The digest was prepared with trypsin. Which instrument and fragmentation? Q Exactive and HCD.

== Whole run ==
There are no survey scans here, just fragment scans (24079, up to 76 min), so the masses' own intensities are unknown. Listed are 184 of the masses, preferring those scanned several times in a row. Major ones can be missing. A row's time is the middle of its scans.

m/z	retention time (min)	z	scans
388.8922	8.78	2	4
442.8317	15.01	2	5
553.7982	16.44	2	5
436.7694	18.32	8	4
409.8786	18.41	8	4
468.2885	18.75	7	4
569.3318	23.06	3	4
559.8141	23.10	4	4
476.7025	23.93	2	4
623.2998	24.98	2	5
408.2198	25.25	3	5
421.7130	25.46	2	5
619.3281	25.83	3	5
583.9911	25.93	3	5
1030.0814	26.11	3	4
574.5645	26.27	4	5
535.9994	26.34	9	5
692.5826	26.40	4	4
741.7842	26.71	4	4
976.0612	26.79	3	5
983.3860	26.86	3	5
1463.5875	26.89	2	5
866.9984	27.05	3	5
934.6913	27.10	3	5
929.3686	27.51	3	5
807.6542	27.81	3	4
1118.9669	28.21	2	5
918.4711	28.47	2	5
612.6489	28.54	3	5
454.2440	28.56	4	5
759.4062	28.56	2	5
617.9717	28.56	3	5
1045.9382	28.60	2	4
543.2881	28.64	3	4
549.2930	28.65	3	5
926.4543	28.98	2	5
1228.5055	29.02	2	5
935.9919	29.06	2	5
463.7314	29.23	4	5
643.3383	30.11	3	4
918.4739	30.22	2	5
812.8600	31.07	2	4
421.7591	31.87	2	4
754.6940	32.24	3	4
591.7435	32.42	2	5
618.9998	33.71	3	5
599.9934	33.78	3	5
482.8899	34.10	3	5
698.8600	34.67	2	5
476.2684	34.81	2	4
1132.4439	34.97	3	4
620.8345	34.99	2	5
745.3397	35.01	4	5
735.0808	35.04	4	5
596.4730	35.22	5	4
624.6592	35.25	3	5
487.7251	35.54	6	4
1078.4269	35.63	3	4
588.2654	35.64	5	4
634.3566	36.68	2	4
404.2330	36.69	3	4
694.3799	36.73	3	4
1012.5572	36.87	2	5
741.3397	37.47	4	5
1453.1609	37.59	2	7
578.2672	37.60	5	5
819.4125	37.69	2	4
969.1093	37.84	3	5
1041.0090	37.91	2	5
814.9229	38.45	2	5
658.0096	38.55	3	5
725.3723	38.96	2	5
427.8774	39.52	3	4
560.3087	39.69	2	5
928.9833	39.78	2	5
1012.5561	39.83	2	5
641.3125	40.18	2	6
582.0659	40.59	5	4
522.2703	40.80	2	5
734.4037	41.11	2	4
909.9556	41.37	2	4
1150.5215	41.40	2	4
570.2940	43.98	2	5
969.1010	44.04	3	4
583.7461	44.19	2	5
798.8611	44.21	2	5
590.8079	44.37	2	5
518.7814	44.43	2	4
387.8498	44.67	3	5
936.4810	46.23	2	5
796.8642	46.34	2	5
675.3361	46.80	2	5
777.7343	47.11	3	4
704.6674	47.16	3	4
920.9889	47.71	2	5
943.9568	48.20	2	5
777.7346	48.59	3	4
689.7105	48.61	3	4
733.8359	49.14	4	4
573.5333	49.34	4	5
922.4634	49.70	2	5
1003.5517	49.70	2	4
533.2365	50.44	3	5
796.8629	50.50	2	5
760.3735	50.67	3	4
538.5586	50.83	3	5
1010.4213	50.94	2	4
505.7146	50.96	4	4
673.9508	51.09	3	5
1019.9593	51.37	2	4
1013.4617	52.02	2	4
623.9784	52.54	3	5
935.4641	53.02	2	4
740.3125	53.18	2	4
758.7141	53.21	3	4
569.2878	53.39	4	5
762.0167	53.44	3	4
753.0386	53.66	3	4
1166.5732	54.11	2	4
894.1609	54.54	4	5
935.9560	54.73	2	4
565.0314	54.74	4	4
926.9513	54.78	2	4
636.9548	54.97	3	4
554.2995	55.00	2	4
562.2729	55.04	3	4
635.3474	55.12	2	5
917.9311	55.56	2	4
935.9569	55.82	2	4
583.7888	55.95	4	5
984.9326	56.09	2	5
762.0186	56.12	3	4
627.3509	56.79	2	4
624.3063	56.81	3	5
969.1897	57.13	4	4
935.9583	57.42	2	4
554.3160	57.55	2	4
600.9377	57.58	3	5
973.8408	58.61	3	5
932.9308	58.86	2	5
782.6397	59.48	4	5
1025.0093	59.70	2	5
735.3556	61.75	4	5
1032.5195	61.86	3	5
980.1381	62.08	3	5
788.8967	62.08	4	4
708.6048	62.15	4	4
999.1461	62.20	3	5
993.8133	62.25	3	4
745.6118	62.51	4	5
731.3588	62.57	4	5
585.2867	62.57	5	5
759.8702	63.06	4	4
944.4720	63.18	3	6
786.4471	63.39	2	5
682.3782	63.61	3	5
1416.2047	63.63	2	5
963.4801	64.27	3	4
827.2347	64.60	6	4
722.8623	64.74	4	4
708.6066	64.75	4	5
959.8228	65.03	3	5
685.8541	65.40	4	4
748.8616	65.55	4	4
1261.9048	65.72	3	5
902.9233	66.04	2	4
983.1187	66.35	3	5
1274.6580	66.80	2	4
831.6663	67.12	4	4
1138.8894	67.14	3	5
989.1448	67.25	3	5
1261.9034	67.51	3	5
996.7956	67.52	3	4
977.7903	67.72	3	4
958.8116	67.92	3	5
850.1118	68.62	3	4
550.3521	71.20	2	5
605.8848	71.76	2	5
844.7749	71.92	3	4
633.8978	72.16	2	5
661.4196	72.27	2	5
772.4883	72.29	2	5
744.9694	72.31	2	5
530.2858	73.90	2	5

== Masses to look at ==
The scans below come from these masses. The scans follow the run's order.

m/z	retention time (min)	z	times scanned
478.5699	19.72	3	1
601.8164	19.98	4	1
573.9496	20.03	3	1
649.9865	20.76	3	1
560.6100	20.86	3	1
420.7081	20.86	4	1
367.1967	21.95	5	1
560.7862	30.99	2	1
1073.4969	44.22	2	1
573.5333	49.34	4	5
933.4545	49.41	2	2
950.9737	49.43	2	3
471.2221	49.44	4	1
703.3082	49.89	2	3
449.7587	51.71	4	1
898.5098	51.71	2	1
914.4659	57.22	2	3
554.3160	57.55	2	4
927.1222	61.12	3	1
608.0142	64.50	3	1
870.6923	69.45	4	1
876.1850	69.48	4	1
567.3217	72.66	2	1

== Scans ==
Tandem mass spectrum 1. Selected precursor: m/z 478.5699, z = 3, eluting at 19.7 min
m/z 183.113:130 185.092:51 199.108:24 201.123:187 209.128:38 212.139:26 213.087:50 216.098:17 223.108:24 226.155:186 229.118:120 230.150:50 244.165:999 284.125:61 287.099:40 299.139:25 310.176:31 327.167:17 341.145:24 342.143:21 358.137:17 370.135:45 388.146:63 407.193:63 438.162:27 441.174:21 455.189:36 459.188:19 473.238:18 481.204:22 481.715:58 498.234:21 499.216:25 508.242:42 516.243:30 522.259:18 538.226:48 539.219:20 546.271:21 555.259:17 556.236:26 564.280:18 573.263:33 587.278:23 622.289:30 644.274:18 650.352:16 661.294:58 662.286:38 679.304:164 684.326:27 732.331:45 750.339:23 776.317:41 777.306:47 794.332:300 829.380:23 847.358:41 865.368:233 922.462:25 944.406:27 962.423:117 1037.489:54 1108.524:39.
What each peak is:
244.165,y2
522.259,y4
650.352,y5
922.462,y8
1037.489,y9
1108.524,y10
229.118,b2
226.155,y2-H2O
201.123,a2
284.125,int DPA
287.099,int N[+0.9840]GN
341.145,int PAN[+0.9840]G
358.137,int AN[+0.9840]GN
388.146,int N[+0.9840]GNT
407.193,int KYD
455.189,int PAN[+0.9840]GN
508.242,int TKYD
556.236,int PAN[+0.9840]GNT
Interpretation: IDPAN[+0.9840]GNTKYDPK
Certainty: 0.98
Other candidates: nothing close

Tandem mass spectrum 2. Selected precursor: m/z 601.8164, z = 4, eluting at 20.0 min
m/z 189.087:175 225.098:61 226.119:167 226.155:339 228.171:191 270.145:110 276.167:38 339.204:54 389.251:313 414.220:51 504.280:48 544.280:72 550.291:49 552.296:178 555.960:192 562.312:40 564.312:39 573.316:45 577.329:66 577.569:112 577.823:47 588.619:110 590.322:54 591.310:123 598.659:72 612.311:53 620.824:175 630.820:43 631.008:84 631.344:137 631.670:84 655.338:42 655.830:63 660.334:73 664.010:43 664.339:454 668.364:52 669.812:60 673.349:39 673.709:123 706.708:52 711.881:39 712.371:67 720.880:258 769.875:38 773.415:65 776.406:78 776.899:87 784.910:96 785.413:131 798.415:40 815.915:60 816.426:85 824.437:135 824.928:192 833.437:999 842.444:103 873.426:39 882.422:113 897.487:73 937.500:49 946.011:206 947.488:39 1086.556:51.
What each peak is:
276.167,y2
389.251,y3
504.280,y4
591.310,y5
669.812,y11++
769.875,y13++
882.422,y15++
588.619,y15+++
189.087,b2
660.334,y6-H3PO4
773.415,y7-H3PO4
552.296,y10-H3PO4++
620.824,y11-H3PO4++
664.339,y12-H3PO4++
720.880,y13-H3PO4++
784.910,y14-H3PO4++
833.437,y15-H3PO4++
873.426,y15-H2O++
897.487,y16-H3PO4++
946.011,y17-H3PO4++
270.145,b3-H2O
225.098,int SH
226.119,int PQ
226.155,int KP
228.171,int VK
339.204,int PQL
785.413,y14-H3PO4++ 13C
Interpretation: STVKPKPQLSHSSRLS[+79.9663]SDLTR
Certainty: 0.80
Other candidates: STVKPKPQLSHSS[+79.9663]RLSSDLTR (0.10); STVKPKPQLSHS[+79.9663]SRLSSDLTR (0.05)

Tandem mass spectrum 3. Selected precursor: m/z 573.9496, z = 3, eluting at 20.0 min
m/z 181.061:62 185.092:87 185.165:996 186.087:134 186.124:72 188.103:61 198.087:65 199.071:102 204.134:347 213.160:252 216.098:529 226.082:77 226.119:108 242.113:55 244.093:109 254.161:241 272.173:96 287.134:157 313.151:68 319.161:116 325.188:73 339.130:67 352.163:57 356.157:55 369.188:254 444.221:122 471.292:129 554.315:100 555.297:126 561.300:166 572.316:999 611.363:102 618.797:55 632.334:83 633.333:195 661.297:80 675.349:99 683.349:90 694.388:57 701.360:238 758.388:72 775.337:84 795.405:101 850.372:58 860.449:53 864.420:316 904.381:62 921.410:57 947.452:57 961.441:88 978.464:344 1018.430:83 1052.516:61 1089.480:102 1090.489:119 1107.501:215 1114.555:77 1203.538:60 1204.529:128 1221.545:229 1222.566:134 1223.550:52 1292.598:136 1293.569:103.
What each peak is:
204.134,y2
319.161,y3
572.316,y5
701.360,y6
864.420,y7
978.464,y8
1107.501,y9
1221.545,y10
1292.598,y11
213.160,b2
186.124,y2-H2O
683.349,y6-H2O
961.441,y8-NH3
1090.489,y9-NH3
1203.538,y10-H2O
1204.529,y10-NH3
185.165,a2
186.087,int NA
188.103,int TN-CO
198.087,int TN-H2O
216.098,int TN
226.082,int NE-H2O
244.093,int NE
254.161,int PR
287.134,int TNA
369.188,int PRN[+0.9840]
Interpretation: VITNANENYEPRN[+0.9840]GK
Certainty: 0.99
Other candidates: nothing close

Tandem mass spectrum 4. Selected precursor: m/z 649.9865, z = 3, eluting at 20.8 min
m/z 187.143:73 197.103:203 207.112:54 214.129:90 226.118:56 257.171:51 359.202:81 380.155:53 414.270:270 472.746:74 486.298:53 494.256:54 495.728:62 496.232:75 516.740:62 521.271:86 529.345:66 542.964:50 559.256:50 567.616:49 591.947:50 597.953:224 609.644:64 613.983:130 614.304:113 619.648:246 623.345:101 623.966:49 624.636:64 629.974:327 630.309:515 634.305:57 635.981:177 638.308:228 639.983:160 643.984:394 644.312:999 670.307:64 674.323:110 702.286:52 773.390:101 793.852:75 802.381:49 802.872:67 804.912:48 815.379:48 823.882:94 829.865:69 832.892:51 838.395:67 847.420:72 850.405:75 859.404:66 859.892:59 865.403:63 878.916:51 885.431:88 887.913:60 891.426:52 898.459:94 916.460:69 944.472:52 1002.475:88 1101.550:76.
What each peak is: none made
Interpretation: no peptide assigned

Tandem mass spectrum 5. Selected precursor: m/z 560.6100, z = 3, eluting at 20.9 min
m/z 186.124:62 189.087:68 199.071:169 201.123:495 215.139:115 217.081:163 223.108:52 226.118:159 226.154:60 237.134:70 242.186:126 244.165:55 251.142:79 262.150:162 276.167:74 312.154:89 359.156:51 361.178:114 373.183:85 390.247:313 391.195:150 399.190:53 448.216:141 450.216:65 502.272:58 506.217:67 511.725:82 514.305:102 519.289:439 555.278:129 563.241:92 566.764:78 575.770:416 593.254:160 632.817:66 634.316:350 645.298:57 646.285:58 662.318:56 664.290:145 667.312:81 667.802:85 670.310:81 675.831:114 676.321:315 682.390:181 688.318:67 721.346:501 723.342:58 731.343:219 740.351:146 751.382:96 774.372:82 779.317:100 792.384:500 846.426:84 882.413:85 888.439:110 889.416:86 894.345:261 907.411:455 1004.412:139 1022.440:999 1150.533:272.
What each peak is:
390.247,y3
519.289,y4
634.316,y5
721.346,y6
361.178,y6++
792.384,y7
907.411,y8
1022.440,y9
511.725,y9++
1150.533,y10
575.770,y10++
675.831,y12++
740.351,y13++
201.123,b2
888.439,b8
251.142,y4-H2O++
774.372,y7-H2O
566.764,y10-H2O++
667.312,y12-NH3++
731.343,y13-H2O++
312.154,b3-H2O
399.190,b4-H2O
189.087,int ES-CO
199.071,int ES-H2O
217.081,int ES
242.186,int LK
359.156,int KDD
373.183,int ESR
Interpretation: SLESLKDDASDESRK
Certainty: 0.99
Other candidates: nothing close

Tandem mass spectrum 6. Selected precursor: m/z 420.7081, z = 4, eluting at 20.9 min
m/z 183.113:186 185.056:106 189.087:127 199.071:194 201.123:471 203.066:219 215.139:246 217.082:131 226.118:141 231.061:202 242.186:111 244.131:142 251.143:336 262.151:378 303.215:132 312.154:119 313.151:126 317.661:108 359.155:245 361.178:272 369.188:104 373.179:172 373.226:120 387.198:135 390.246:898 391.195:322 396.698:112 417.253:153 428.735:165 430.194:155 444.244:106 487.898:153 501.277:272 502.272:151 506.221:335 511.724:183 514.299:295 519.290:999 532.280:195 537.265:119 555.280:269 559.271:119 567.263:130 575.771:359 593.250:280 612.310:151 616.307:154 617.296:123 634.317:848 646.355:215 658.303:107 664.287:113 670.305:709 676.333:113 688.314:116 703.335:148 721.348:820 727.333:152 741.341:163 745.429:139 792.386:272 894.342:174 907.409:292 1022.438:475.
The same neutral mass as scan 5, at another charge and at about the same time. Shared peaks include that scan's y5, y6, y6++, y7, y8, y9, y9++ and y10++.
What each peak is:
303.215,y2
390.246,y3
519.290,y4
634.317,y5
317.661,y5++
721.348,y6
361.178,y6++
792.386,y7
396.698,y7++
907.409,y8
1022.438,y9
511.724,y9++
575.771,y10++
201.123,b2
501.277,y4-H2O
251.143,y4-H2O++
616.307,y5-H2O
617.296,y5-NH3
703.335,y6-H2O
567.263,y10-NH3++
183.113,b2-H2O
312.154,b3-H2O
185.056,int SD-H2O
189.087,int ES-CO
199.071,int ES-H2O
203.066,int SD
217.082,int ES
231.061,int DD
242.186,int LK
244.131,int KD
359.155,int KDD
430.194,int KDDA
444.244,int SLKD
Interpretation: SLESLKDDASDESRK
Certainty: 0.99
Other candidates: nothing close

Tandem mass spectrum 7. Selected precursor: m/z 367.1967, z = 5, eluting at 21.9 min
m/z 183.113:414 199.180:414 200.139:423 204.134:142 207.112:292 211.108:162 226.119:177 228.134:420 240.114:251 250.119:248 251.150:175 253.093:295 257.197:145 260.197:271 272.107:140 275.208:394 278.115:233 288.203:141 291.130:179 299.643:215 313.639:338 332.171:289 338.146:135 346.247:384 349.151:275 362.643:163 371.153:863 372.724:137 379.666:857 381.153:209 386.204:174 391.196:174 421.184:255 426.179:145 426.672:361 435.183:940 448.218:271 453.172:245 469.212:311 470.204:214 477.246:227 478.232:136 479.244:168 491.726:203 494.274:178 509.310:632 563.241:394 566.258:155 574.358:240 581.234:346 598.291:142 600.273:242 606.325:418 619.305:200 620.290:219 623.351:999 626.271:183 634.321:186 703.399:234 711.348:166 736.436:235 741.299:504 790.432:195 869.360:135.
What each peak is:
275.208,y2
346.247,y3
509.310,y4
623.351,y5
736.436,y6
626.271,b5
313.639,b5++
741.299,b6
371.153,b6++
869.360,b7
435.183,b7++
491.726,b8++
257.197,y2-H2O
606.325,y5-NH3
272.107,b2-NH3
362.643,b6-NH3++
426.179,b7-H2O++
426.672,b7-NH3++
338.146,int AEH
349.151,int NYA
381.153,int HDQ
391.196,int LNY
453.172,int AEHD
477.246,int NYAK
Interpretation: C[+57.0215]KAEHDQLLLNYAKK as its M+1 isotope
Certainty: 0.99
Other candidates: nothing close

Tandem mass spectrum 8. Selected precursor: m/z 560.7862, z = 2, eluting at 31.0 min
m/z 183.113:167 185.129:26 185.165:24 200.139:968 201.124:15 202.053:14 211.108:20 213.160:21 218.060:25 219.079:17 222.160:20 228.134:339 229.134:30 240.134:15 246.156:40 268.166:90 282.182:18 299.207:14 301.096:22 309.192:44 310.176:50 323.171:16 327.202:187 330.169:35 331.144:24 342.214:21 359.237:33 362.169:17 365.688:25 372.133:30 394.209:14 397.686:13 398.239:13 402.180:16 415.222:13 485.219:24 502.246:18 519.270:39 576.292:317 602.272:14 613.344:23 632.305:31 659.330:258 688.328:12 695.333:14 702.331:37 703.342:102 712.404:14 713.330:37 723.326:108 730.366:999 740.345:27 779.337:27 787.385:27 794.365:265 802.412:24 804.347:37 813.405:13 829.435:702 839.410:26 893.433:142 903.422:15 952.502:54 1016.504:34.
What each peak is:
246.156,y2
359.237,y3
519.270,y4
576.292,y5
723.326,y6
362.169,y6++
794.365,y7
397.686,y7++
893.433,y8
228.134,b2
327.202,b3
398.239,b4
342.214,y3-NH3
502.246,y4-NH3
659.330,y6-CH4SO
330.169,y6-CH4SO++
730.366,y7-CH4SO
365.688,y7-CH4SO++
829.435,y8-CH4SO
211.108,b2-NH3
309.192,b3-H2O
310.176,b3-NH3
200.139,a2
299.207,a3
185.129,int LA
185.165,int LV-CO
213.160,int LV
218.060,int GC[+57.0215]
219.079,int AM[+15.9949]
331.144,int GC[+57.0215]L
402.180,int GC[+57.0215]LA
Interpretation: NLVAM[+15.9949]GC[+57.0215]LAR
Certainty: 0.99
Other candidates: nothing close

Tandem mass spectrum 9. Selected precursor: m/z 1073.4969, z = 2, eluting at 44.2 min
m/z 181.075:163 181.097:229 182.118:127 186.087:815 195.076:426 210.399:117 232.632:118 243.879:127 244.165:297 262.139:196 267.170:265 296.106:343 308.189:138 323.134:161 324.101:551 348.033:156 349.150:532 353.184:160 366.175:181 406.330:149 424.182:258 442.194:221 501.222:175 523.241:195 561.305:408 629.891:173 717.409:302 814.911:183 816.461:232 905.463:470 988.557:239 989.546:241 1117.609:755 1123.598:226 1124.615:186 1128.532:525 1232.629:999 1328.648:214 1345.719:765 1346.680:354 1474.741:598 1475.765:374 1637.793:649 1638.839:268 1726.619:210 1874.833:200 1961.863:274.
What each peak is:
244.165,y2
561.305,y5
717.409,y6
816.461,y7
988.557,y9
1117.609,y10
1232.629,y11
1345.719,y12
1474.741,y13
1637.793,y14
186.087,b2
349.150,b3
296.106,int YC[+57.0215]-CO
324.101,int YC[+57.0215]
Interpretation: GQYC[+57.0215]YELDETAVRPGYPK
Certainty: 0.99
Other candidates: nothing close

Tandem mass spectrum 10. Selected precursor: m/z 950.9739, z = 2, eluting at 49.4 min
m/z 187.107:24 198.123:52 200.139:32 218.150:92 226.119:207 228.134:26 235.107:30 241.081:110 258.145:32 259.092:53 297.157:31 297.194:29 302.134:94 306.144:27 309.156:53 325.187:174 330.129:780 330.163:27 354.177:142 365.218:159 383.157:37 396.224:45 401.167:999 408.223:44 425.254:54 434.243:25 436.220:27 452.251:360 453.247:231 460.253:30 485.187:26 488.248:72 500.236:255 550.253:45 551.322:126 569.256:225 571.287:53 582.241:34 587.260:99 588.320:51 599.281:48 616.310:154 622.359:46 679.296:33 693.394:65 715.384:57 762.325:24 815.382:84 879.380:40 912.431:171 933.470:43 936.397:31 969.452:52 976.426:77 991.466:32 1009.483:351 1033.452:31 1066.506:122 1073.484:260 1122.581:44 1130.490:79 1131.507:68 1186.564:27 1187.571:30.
What each peak is:
879.380,y7
976.426,y8
1073.484,y9
1186.564,y10
226.119,b2
354.177,b3
453.247,b4
616.310,b5
715.384,b6
815.382,y7-CH4SO
912.431,y8-CH4SO
1009.483,y9-CH4SO
436.220,b4-NH3
599.281,b5-NH3
198.123,a2
425.254,a4
1187.571,y10 13C
Interpretation: [+57.0215]-APQVYVLPPPEEEM[+15.9949]TK
Certainty: 0.70
Other candidates: nothing close

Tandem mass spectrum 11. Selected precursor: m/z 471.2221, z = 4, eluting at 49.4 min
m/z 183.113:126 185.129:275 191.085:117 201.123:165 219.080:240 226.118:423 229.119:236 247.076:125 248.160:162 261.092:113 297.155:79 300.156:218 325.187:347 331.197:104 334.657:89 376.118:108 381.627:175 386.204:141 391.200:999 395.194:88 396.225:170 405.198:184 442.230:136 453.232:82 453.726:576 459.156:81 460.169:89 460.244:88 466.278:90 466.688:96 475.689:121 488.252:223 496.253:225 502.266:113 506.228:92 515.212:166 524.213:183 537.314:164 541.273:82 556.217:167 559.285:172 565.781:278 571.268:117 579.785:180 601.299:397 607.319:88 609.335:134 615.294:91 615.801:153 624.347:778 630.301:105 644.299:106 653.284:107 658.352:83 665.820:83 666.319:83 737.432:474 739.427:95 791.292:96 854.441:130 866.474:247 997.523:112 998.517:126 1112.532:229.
What each peak is:
248.160,y2
395.194,y3
653.284,y5
556.217,y9++
297.155,b3
396.225,b4
559.285,b5
658.352,b6
331.197,y3-CH4SO
506.228,y4-H2O
524.213,y9-CH4SO++
541.273,b5-H2O
Interpretation: APQVYVLPPPEEEM[+15.9949]TK plus a calcium ion in place of two protons (+37.947 Da), site not determined
Certainty: 0.40
Other candidates: nothing close

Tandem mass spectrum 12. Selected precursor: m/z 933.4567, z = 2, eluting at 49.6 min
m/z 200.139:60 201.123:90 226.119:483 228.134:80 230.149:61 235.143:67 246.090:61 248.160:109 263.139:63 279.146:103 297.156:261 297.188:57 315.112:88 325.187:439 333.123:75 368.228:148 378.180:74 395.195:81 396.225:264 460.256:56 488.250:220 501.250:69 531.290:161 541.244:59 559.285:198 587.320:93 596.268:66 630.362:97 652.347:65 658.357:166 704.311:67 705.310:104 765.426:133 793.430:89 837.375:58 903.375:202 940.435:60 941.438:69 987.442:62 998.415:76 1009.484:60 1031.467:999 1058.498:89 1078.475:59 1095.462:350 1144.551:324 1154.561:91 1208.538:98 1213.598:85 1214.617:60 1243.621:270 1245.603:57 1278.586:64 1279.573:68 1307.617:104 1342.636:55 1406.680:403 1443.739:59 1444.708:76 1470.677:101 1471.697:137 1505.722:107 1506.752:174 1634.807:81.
What each peak is:
248.160,y2
395.195,y3
998.415,y8
1095.462,y9
1208.538,y10
1307.617,y11
1470.677,y12
297.156,b3
396.225,b4
559.285,b5
658.357,b6
1471.697,b13
230.149,y2-H2O
1031.467,y9-CH4SO
1144.551,y10-CH4SO
596.268,y10-NH3++
1243.621,y11-CH4SO
1406.680,y12-CH4SO
279.146,b3-H2O
368.228,a4
531.290,a5
630.362,a6
325.187,int PQV
488.250,int PQVY
587.320,int PQVYV
Interpretation: APQVYVLPPPEEEM[+15.9949]TK + a sodium ion in place of a proton (+21.982 Da) (site open)
Certainty: 0.90
Other candidates: nothing close

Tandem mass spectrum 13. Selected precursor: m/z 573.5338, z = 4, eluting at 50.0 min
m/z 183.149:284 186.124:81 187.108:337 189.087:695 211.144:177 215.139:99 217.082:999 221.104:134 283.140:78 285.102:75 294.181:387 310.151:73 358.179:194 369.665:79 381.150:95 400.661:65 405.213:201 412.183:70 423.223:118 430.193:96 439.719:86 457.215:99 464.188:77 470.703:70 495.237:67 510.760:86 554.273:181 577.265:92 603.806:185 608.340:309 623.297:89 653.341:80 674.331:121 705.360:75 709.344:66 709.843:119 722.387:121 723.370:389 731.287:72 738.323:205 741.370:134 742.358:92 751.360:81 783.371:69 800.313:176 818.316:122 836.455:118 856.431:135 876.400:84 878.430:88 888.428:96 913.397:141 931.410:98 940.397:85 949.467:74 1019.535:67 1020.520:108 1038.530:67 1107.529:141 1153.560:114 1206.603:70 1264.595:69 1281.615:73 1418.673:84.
What each peak is: none made
Interpretation: no confident match

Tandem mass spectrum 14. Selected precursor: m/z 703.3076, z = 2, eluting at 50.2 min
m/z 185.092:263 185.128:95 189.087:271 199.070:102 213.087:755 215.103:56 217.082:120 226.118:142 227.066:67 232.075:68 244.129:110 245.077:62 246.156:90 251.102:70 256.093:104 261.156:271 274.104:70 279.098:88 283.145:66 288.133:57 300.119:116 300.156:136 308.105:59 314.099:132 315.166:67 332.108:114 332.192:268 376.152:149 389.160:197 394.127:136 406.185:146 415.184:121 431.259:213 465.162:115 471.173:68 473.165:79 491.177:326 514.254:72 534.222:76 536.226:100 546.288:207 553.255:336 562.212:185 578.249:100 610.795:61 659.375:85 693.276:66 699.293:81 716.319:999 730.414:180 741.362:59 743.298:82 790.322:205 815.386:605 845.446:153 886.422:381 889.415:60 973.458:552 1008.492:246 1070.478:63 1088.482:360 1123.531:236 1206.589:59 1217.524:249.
What each peak is:
246.156,y2
406.185,y3
553.255,y4
716.319,y5
815.386,y6
886.422,y7
973.458,y8
1088.482,y9
1217.524,y10
189.087,b2
389.160,y3-NH3
536.226,y4-NH3
699.293,y5-NH3
1070.478,y9-H2O
300.119,b3-H2O
199.070,int SE-H2O
217.082,int SE
227.066,int ED-H2O
232.075,int C[+57.0215]A
245.077,int ED
256.093,int DSA-H2O
274.104,int DSA
308.105,int FC[+57.0215]
314.099,int SED-H2O
332.108,int SED
471.173,int YFC[+57.0215]
Interpretation: TSEDSAVYFC[+57.0215]AR
Certainty: 0.99
Other candidates: nothing close

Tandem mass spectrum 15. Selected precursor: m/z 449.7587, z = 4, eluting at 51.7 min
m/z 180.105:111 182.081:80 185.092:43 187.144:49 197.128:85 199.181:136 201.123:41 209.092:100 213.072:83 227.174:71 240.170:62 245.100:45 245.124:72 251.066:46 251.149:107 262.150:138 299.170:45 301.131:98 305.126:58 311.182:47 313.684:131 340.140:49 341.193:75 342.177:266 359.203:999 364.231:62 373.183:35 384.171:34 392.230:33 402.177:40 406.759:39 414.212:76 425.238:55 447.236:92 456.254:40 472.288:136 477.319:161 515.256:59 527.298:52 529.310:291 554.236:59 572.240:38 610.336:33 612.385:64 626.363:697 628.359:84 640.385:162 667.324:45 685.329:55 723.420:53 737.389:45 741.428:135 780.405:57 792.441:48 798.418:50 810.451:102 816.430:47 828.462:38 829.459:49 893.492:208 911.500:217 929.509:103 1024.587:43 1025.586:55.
What each peak is:
262.150,y2
359.203,y3
180.105,y3++
472.288,y4
529.310,y5
626.363,y6
313.684,y6++
227.174,b2
477.319,b4
640.385,b5
741.428,b6
828.462,b7
929.509,b8
245.124,y2-NH3
341.193,y3-H2O
342.177,y3-NH3
737.389,y7-NH3
723.420,b6-H2O
810.451,b7-H2O
911.500,b8-H2O
456.254,b8-H2O++
1024.587,b9-H2O
199.181,a2
612.385,a5
185.092,int PS
251.149,int IH
301.131,int HY
364.231,int LIH
402.177,int HYT
414.212,int IHY
527.298,int LIHY
1025.586,b9-H2O 13C
Interpretation: LLIHYTSTLQPGIPSR
Certainty: 0.99
Other candidates: nothing close

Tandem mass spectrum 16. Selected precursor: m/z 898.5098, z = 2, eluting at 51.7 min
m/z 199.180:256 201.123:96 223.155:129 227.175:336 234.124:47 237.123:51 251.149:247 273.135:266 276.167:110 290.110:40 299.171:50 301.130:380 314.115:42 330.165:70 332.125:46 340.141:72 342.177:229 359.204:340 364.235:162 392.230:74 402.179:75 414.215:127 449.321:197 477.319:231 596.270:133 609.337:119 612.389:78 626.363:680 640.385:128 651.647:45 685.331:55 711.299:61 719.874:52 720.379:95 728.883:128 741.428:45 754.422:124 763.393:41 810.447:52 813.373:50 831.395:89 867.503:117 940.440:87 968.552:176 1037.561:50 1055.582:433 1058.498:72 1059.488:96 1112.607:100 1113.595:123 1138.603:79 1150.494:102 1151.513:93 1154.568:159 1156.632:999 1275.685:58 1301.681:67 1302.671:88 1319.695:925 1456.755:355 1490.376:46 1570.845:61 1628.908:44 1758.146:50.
Same neutral mass as scan 15, in a different charge state and at about the same time. The peaks in common include that scan's b2, b4, b5, b6, y3 and y6.
What each peak is:
359.204,y3
626.363,y6
754.422,y7
867.503,y8
968.552,y9
1055.582,y10
1156.632,y11
1319.695,y12
1456.755,y13
728.883,y13++
227.175,b2
477.319,b4
640.385,b5
741.428,b6
342.177,y3-NH3
609.337,y6-NH3
1037.561,y10-H2O
1301.681,y12-H2O
1302.671,y12-NH3
719.874,y13-H2O++
810.447,b7-H2O
199.180,a2
449.321,a4
612.389,a5
223.155,int IH-CO
251.149,int IH
273.135,int HY-CO
301.130,int HY
364.235,int LIH
402.179,int HYT
414.215,int IHY
Interpretation: LLIHYTSTLQPGIPSR
Certainty: 0.99
Other candidates: nothing close

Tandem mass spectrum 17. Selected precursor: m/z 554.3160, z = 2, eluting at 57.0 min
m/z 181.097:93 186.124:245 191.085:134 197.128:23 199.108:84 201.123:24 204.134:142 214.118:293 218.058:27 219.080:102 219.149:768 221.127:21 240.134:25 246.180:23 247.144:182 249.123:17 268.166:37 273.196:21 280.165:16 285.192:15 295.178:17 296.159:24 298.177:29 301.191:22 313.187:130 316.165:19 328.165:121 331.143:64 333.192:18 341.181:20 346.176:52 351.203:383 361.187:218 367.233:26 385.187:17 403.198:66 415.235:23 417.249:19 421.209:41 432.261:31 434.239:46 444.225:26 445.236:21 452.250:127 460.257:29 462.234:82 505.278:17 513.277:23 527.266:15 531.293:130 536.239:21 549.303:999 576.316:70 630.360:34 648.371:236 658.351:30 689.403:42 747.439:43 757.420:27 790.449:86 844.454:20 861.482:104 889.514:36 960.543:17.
What each peak is:
204.134,y2
351.203,y3
452.250,y4
549.303,y5
648.371,y6
747.439,y7
861.482,y8
960.543,y9
247.144,b2
361.187,b3
460.257,b4
757.420,b7
186.124,y2-H2O
434.239,y4-H2O
531.293,y5-H2O
630.360,y6-H2O
844.454,y8-NH3
219.149,a2
333.192,a3
432.261,a4
181.097,int PT-H2O
197.128,int VP
199.108,int PT
214.118,int VN
221.127,int TF-CO
249.123,int TF
280.165,int VPT-H2O
298.177,int VPT
313.187,int VNV
328.165,int PTF-H2O
346.176,int PTF
403.198,int PTFG
Interpretation: FVNVVPTFGK
Certainty: 0.99
Other candidates: nothing close

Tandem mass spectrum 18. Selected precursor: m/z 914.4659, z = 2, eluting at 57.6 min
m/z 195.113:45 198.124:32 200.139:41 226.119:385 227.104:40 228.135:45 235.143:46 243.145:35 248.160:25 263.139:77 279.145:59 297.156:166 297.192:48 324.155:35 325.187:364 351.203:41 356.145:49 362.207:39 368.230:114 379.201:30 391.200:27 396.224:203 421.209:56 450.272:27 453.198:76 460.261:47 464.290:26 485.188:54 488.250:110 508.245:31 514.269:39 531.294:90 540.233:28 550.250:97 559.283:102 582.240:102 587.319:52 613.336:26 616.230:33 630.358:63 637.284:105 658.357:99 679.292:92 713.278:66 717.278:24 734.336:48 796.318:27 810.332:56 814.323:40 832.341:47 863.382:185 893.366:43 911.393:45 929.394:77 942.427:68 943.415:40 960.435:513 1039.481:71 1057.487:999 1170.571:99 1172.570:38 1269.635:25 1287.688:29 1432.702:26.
Compared with scan 12, the neutral mass is about 37.98 Da lighter. The peaks in common include that scan's b3, b4, b5, b6 and y2. Moved by the same mass: that scan's y8 to 960.435, y9 to 1057.487, y10 to 1170.571, y11 to 1269.635, y12 to 1432.702.
What each peak is:
248.160,y2
379.201,y3
508.245,y4
637.284,y5
863.382,y7
960.435,y8
1057.487,y9
1170.571,y10
1269.635,y11
1432.702,y12
297.156,b3
396.224,b4
559.283,b5
658.357,b6
942.427,y8-H2O
943.415,y8-NH3
1039.481,y9-H2O
279.145,b3-H2O
368.230,a4
531.294,a5
630.358,a6
195.113,int PP
198.124,int PQ-CO
200.139,int QV-CO
226.119,int PQ
227.104,int PE
228.135,int QV
235.143,int VY-CO
263.139,int VY
324.155,int PPE
325.187,int PQV
356.145,int PEE
362.207,int VYV
391.200,int QVY
421.209,int PPPE
453.198,int PPEE
485.188,int PEEE
488.250,int PQVY
550.250,int PPPEE
582.240,int PPEEE
587.319,int PQVYV
616.230,int PEEEM
679.292,int PPPEEE
713.278,int PPEEEM
717.278,int PEEEMT
Interpretation: APQVYVLPPPEEEMTK
Certainty: 0.99
Other candidates: nothing close

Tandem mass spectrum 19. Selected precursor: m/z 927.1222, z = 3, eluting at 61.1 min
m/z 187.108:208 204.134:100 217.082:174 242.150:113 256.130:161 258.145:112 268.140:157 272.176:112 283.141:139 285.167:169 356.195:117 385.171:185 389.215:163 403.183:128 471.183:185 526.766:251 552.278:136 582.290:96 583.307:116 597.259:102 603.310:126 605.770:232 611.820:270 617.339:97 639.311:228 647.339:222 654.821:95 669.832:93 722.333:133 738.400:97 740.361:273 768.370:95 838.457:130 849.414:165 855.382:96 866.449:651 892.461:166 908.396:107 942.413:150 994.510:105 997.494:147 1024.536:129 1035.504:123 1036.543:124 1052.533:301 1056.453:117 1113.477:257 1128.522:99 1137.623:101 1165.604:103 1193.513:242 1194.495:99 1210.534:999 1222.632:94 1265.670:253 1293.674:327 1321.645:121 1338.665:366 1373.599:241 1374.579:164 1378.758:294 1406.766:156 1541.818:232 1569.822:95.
What each peak is:
389.215,y3
552.278,y4
639.311,y5
740.361,y6
855.382,y7
942.413,y8
1056.453,y9
1113.477,y10
1210.534,y11
605.770,y11++
1373.599,y12
285.167,b2
866.449,b8
1052.533,b9
526.766,b9++
1165.604,b10
583.307,b10++
1222.632,b11
611.820,b11++
1293.674,b12
647.339,b12++
1406.766,b13
1569.822,b14
258.145,y2-NH3
1193.513,y11-NH3
597.259,y11-NH3++
268.140,b2-NH3
849.414,b8-NH3
1035.504,b9-NH3
603.310,b11-NH3++
838.457,a8
1024.536,a9
1137.623,a10
1265.670,a12
1378.758,a13
1541.818,a14
217.082,int DT
242.150,int IGA
283.141,int PGQ
356.195,int GQGL
471.183,int PGNSD
582.290,int PGQGLE
Interpretation: QRPGQGLEWIGAIYPGNSDTSYNQK
Certainty: 0.99
Other candidates: nothing close
Likely interfering peptide: SVSELPIMHQDWLNGK, 2+, precursor 927.47. Ions: b2 187.108, y2 204.134, b4 403.183, y5 617.339, b9 994.510, y9 1128.522, y11 1338.665

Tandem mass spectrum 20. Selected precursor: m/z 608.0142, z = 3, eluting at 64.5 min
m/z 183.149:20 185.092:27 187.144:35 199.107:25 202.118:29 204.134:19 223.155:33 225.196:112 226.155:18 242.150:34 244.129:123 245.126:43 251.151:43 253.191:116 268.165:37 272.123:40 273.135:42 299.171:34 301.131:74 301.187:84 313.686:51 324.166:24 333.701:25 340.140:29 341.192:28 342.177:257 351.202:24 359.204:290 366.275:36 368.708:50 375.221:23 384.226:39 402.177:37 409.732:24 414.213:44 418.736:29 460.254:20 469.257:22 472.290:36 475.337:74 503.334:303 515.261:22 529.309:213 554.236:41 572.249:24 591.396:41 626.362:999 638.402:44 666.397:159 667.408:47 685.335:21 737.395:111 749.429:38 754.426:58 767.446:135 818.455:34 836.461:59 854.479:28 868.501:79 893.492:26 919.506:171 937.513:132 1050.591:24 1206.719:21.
Against scan 15, this peptide measures about 26.02 Da heavier. Recurring here: that scan's y3, y4, y5, y6 and y6++. Moved by the same mass: scan 15's b2 to 253.191, b4 to 503.334, b5 to 666.397, b6 to 767.446, b7 to 854.479.
What each peak is:
359.204,y3
472.290,y4
529.309,y5
626.362,y6
313.686,y6++
754.426,y7
253.191,b2
366.275,b3
503.334,b4
666.397,b5
333.701,b5++
767.446,b6
384.226,b6++
854.479,b7
245.126,y2-NH3
341.192,y3-H2O
342.177,y3-NH3
737.395,y7-NH3
368.708,y7-H2O++
749.429,b6-H2O
375.221,b6-H2O++
836.461,b7-H2O
418.736,b7-H2O++
937.513,b8-H2O
469.257,b8-H2O++
1050.591,b9-H2O
225.196,a2
475.337,a4
638.402,a5
185.092,int PS
223.155,int IH-CO
242.150,int LQ
251.151,int IH
268.165,int PGI
273.135,int HY-CO
301.131,int HY
402.177,int HYT
414.213,int IHY
515.261,int IHYT
Interpretation: [+26.0157]-LLIHYTSTLQPGIPSR
Certainty: 0.90
Other candidates: nothing close

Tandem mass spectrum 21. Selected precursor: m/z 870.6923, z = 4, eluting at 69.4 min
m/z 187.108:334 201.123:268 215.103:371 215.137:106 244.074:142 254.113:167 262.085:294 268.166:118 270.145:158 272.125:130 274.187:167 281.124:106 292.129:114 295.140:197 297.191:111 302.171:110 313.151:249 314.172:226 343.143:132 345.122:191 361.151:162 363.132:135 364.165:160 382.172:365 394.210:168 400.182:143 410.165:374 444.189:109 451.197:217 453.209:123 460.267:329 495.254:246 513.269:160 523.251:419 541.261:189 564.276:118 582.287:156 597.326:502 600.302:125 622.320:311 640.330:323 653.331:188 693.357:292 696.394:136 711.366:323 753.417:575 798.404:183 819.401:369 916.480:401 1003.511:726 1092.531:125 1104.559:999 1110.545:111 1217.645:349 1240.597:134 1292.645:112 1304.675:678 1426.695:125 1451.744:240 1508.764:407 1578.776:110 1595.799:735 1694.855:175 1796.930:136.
What each peak is:
274.187,y2
460.267,y3
597.326,y4
696.394,y5
753.417,y6
916.480,y7
1003.511,y8
1104.559,y9
1217.645,y10
1304.675,y11
1451.744,y12
1508.764,y13
1595.799,y14
798.404,y14++
1694.855,y15
541.261,b6
640.330,b7
711.366,b8
1110.545,b12
1578.776,y14-NH3
410.165,b5-H2O
523.251,b6-H2O
622.320,b7-H2O
693.357,b8-H2O
1092.531,b12-H2O
1292.645,b14-H2O
513.269,a6
187.108,int VS
201.123,int SL
215.137,int IT
244.074,int TC[+57.0215]-H2O
262.085,int TC[+57.0215]
268.166,int PGL
292.129,int SGF
295.140,int PSQ-H2O
302.171,int SIT
313.151,int PSQ
343.143,int C[+57.0215]TV-H2O
345.122,int TC[+57.0215]T-H2O
361.151,int C[+57.0215]TV
363.132,int TC[+57.0215]T
400.182,int PSQS
600.302,int PSQSLS
Interpretation: ESGPGLVAPSQSLSITC[+57.0215]TVSGFSLTSYGVHWVR
Certainty: 0.99
Other candidates: nothing close

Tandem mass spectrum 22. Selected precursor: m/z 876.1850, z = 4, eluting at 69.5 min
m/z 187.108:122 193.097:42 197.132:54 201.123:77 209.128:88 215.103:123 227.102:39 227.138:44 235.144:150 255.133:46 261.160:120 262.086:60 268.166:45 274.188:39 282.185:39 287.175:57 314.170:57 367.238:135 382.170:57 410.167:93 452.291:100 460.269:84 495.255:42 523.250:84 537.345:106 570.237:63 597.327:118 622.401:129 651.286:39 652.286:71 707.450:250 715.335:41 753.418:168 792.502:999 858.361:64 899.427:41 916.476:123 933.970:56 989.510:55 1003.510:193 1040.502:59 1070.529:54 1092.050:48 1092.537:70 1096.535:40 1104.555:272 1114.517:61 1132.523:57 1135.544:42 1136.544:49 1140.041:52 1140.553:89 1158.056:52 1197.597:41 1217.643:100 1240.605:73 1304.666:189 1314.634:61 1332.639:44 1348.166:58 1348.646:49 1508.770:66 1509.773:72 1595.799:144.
What each peak is:
274.188,y2
460.269,y3
597.327,y4
753.418,y6
916.476,y7
1003.510,y8
1104.555,y9
1217.643,y10
1304.666,y11
1508.770,y13
1595.799,y14
1132.523,b12
1332.639,b14
715.335,b8-H2O
899.427,b10-H2O
1114.517,b12-H2O
1314.634,b14-H2O
268.166,int PGL
1509.773,y13 13C
Interpretation: ESGPGLVAPSQSLSITC[+57.0215]TVSGFSLTSYGVHWVR and a sodium ion in place of a proton (+21.982 Da), position not fixed by the fragments
Certainty: 0.40
Other candidates: nothing close

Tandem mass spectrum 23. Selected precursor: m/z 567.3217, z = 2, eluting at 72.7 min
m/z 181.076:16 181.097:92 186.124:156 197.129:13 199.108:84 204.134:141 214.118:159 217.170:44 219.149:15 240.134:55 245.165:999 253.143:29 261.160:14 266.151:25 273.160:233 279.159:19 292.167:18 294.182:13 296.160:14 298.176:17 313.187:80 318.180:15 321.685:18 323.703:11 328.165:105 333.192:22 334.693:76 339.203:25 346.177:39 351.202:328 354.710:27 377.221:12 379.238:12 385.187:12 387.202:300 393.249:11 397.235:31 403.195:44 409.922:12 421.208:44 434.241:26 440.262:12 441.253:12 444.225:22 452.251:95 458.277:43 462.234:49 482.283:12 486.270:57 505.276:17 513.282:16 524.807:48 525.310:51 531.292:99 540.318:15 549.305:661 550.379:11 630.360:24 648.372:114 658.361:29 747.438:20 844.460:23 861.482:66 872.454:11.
Against scan 17, the neutral mass is about 26.01 Da heavier. Shared peaks include scan 17's y2, y3, y4, y5, y6, y7 and y8. Shifted by that mass: that scan's b2 to 273.160, b3 to 387.202, b4 to 486.270.
What each peak is:
204.134,y2
351.202,y3
452.251,y4
549.305,y5
648.372,y6
747.438,y7
861.482,y8
273.160,b2
387.202,b3
486.270,b4
186.124,y2-H2O
333.192,y3-H2O
434.241,y4-H2O
531.292,y5-H2O
266.151,y5-H2O++
630.360,y6-H2O
844.460,y8-NH3
245.165,a2
458.277,a4
181.097,int PT-H2O
197.129,int VP
199.108,int PT
214.118,int VN
298.176,int VPT
313.187,int VNV
328.165,int PTF-H2O
346.177,int PTF
403.195,int PTFG
Interpretation: [+26.0157]-FVNVVPTFGK
Certainty: 0.90
Other candidates: nothing close

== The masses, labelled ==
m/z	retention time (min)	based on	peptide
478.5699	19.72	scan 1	IDPAN[+0.9840]GNTKYDPK
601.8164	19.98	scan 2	STVKPKPQLSHSSRLS[+79.9663]SDLTR (site uncertain)
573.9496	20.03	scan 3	VITNANENYEPRN[+0.9840]GK
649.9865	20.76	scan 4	unknown
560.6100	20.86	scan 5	SLESLKDDASDESRK
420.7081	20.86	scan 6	SLESLKDDASDESRK
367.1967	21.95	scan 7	C[+57.0215]KAEHDQLLLNYAKK as its M+1 isotope
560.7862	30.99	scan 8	NLVAM[+15.9949]GC[+57.0215]LAR
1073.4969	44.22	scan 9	GQYC[+57.0215]YELDETAVRPGYPK
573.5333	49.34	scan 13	unknown
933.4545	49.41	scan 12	APQVYVLPPPEEEM[+15.9949]TK, carrying a sodium ion in place of a proton (+21.982 Da) at an undetermined site
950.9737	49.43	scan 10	[+57.0215]-APQVYVLPPPEEEM[+15.9949]TK (uncertain)
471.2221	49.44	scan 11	APQVYVLPPPEEEM[+15.9949]TK with a calcium ion in place of two protons (+37.947 Da) (unlocalised) (only a guess)
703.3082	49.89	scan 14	TSEDSAVYFC[+57.0215]AR
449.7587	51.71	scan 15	LLIHYTSTLQPGIPSR
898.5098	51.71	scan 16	LLIHYTSTLQPGIPSR
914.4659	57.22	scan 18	APQVYVLPPPEEEMTK
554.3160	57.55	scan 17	FVNVVPTFGK
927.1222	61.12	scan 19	QRPGQGLEWIGAIYPGNSDTSYNQK
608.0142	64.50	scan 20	[+26.0157]-LLIHYTSTLQPGIPSR
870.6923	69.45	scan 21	ESGPGLVAPSQSLSITC[+57.0215]TVSGFSLTSYGVHWVR
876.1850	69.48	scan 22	ESGPGLVAPSQSLSITC[+57.0215]TVSGFSLTSYGVHWVR and a sodium ion in place of a proton (+21.982 Da), position not fixed by the fragments (only a guess)
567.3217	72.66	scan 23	[+26.0157]-FVNVVPTFGK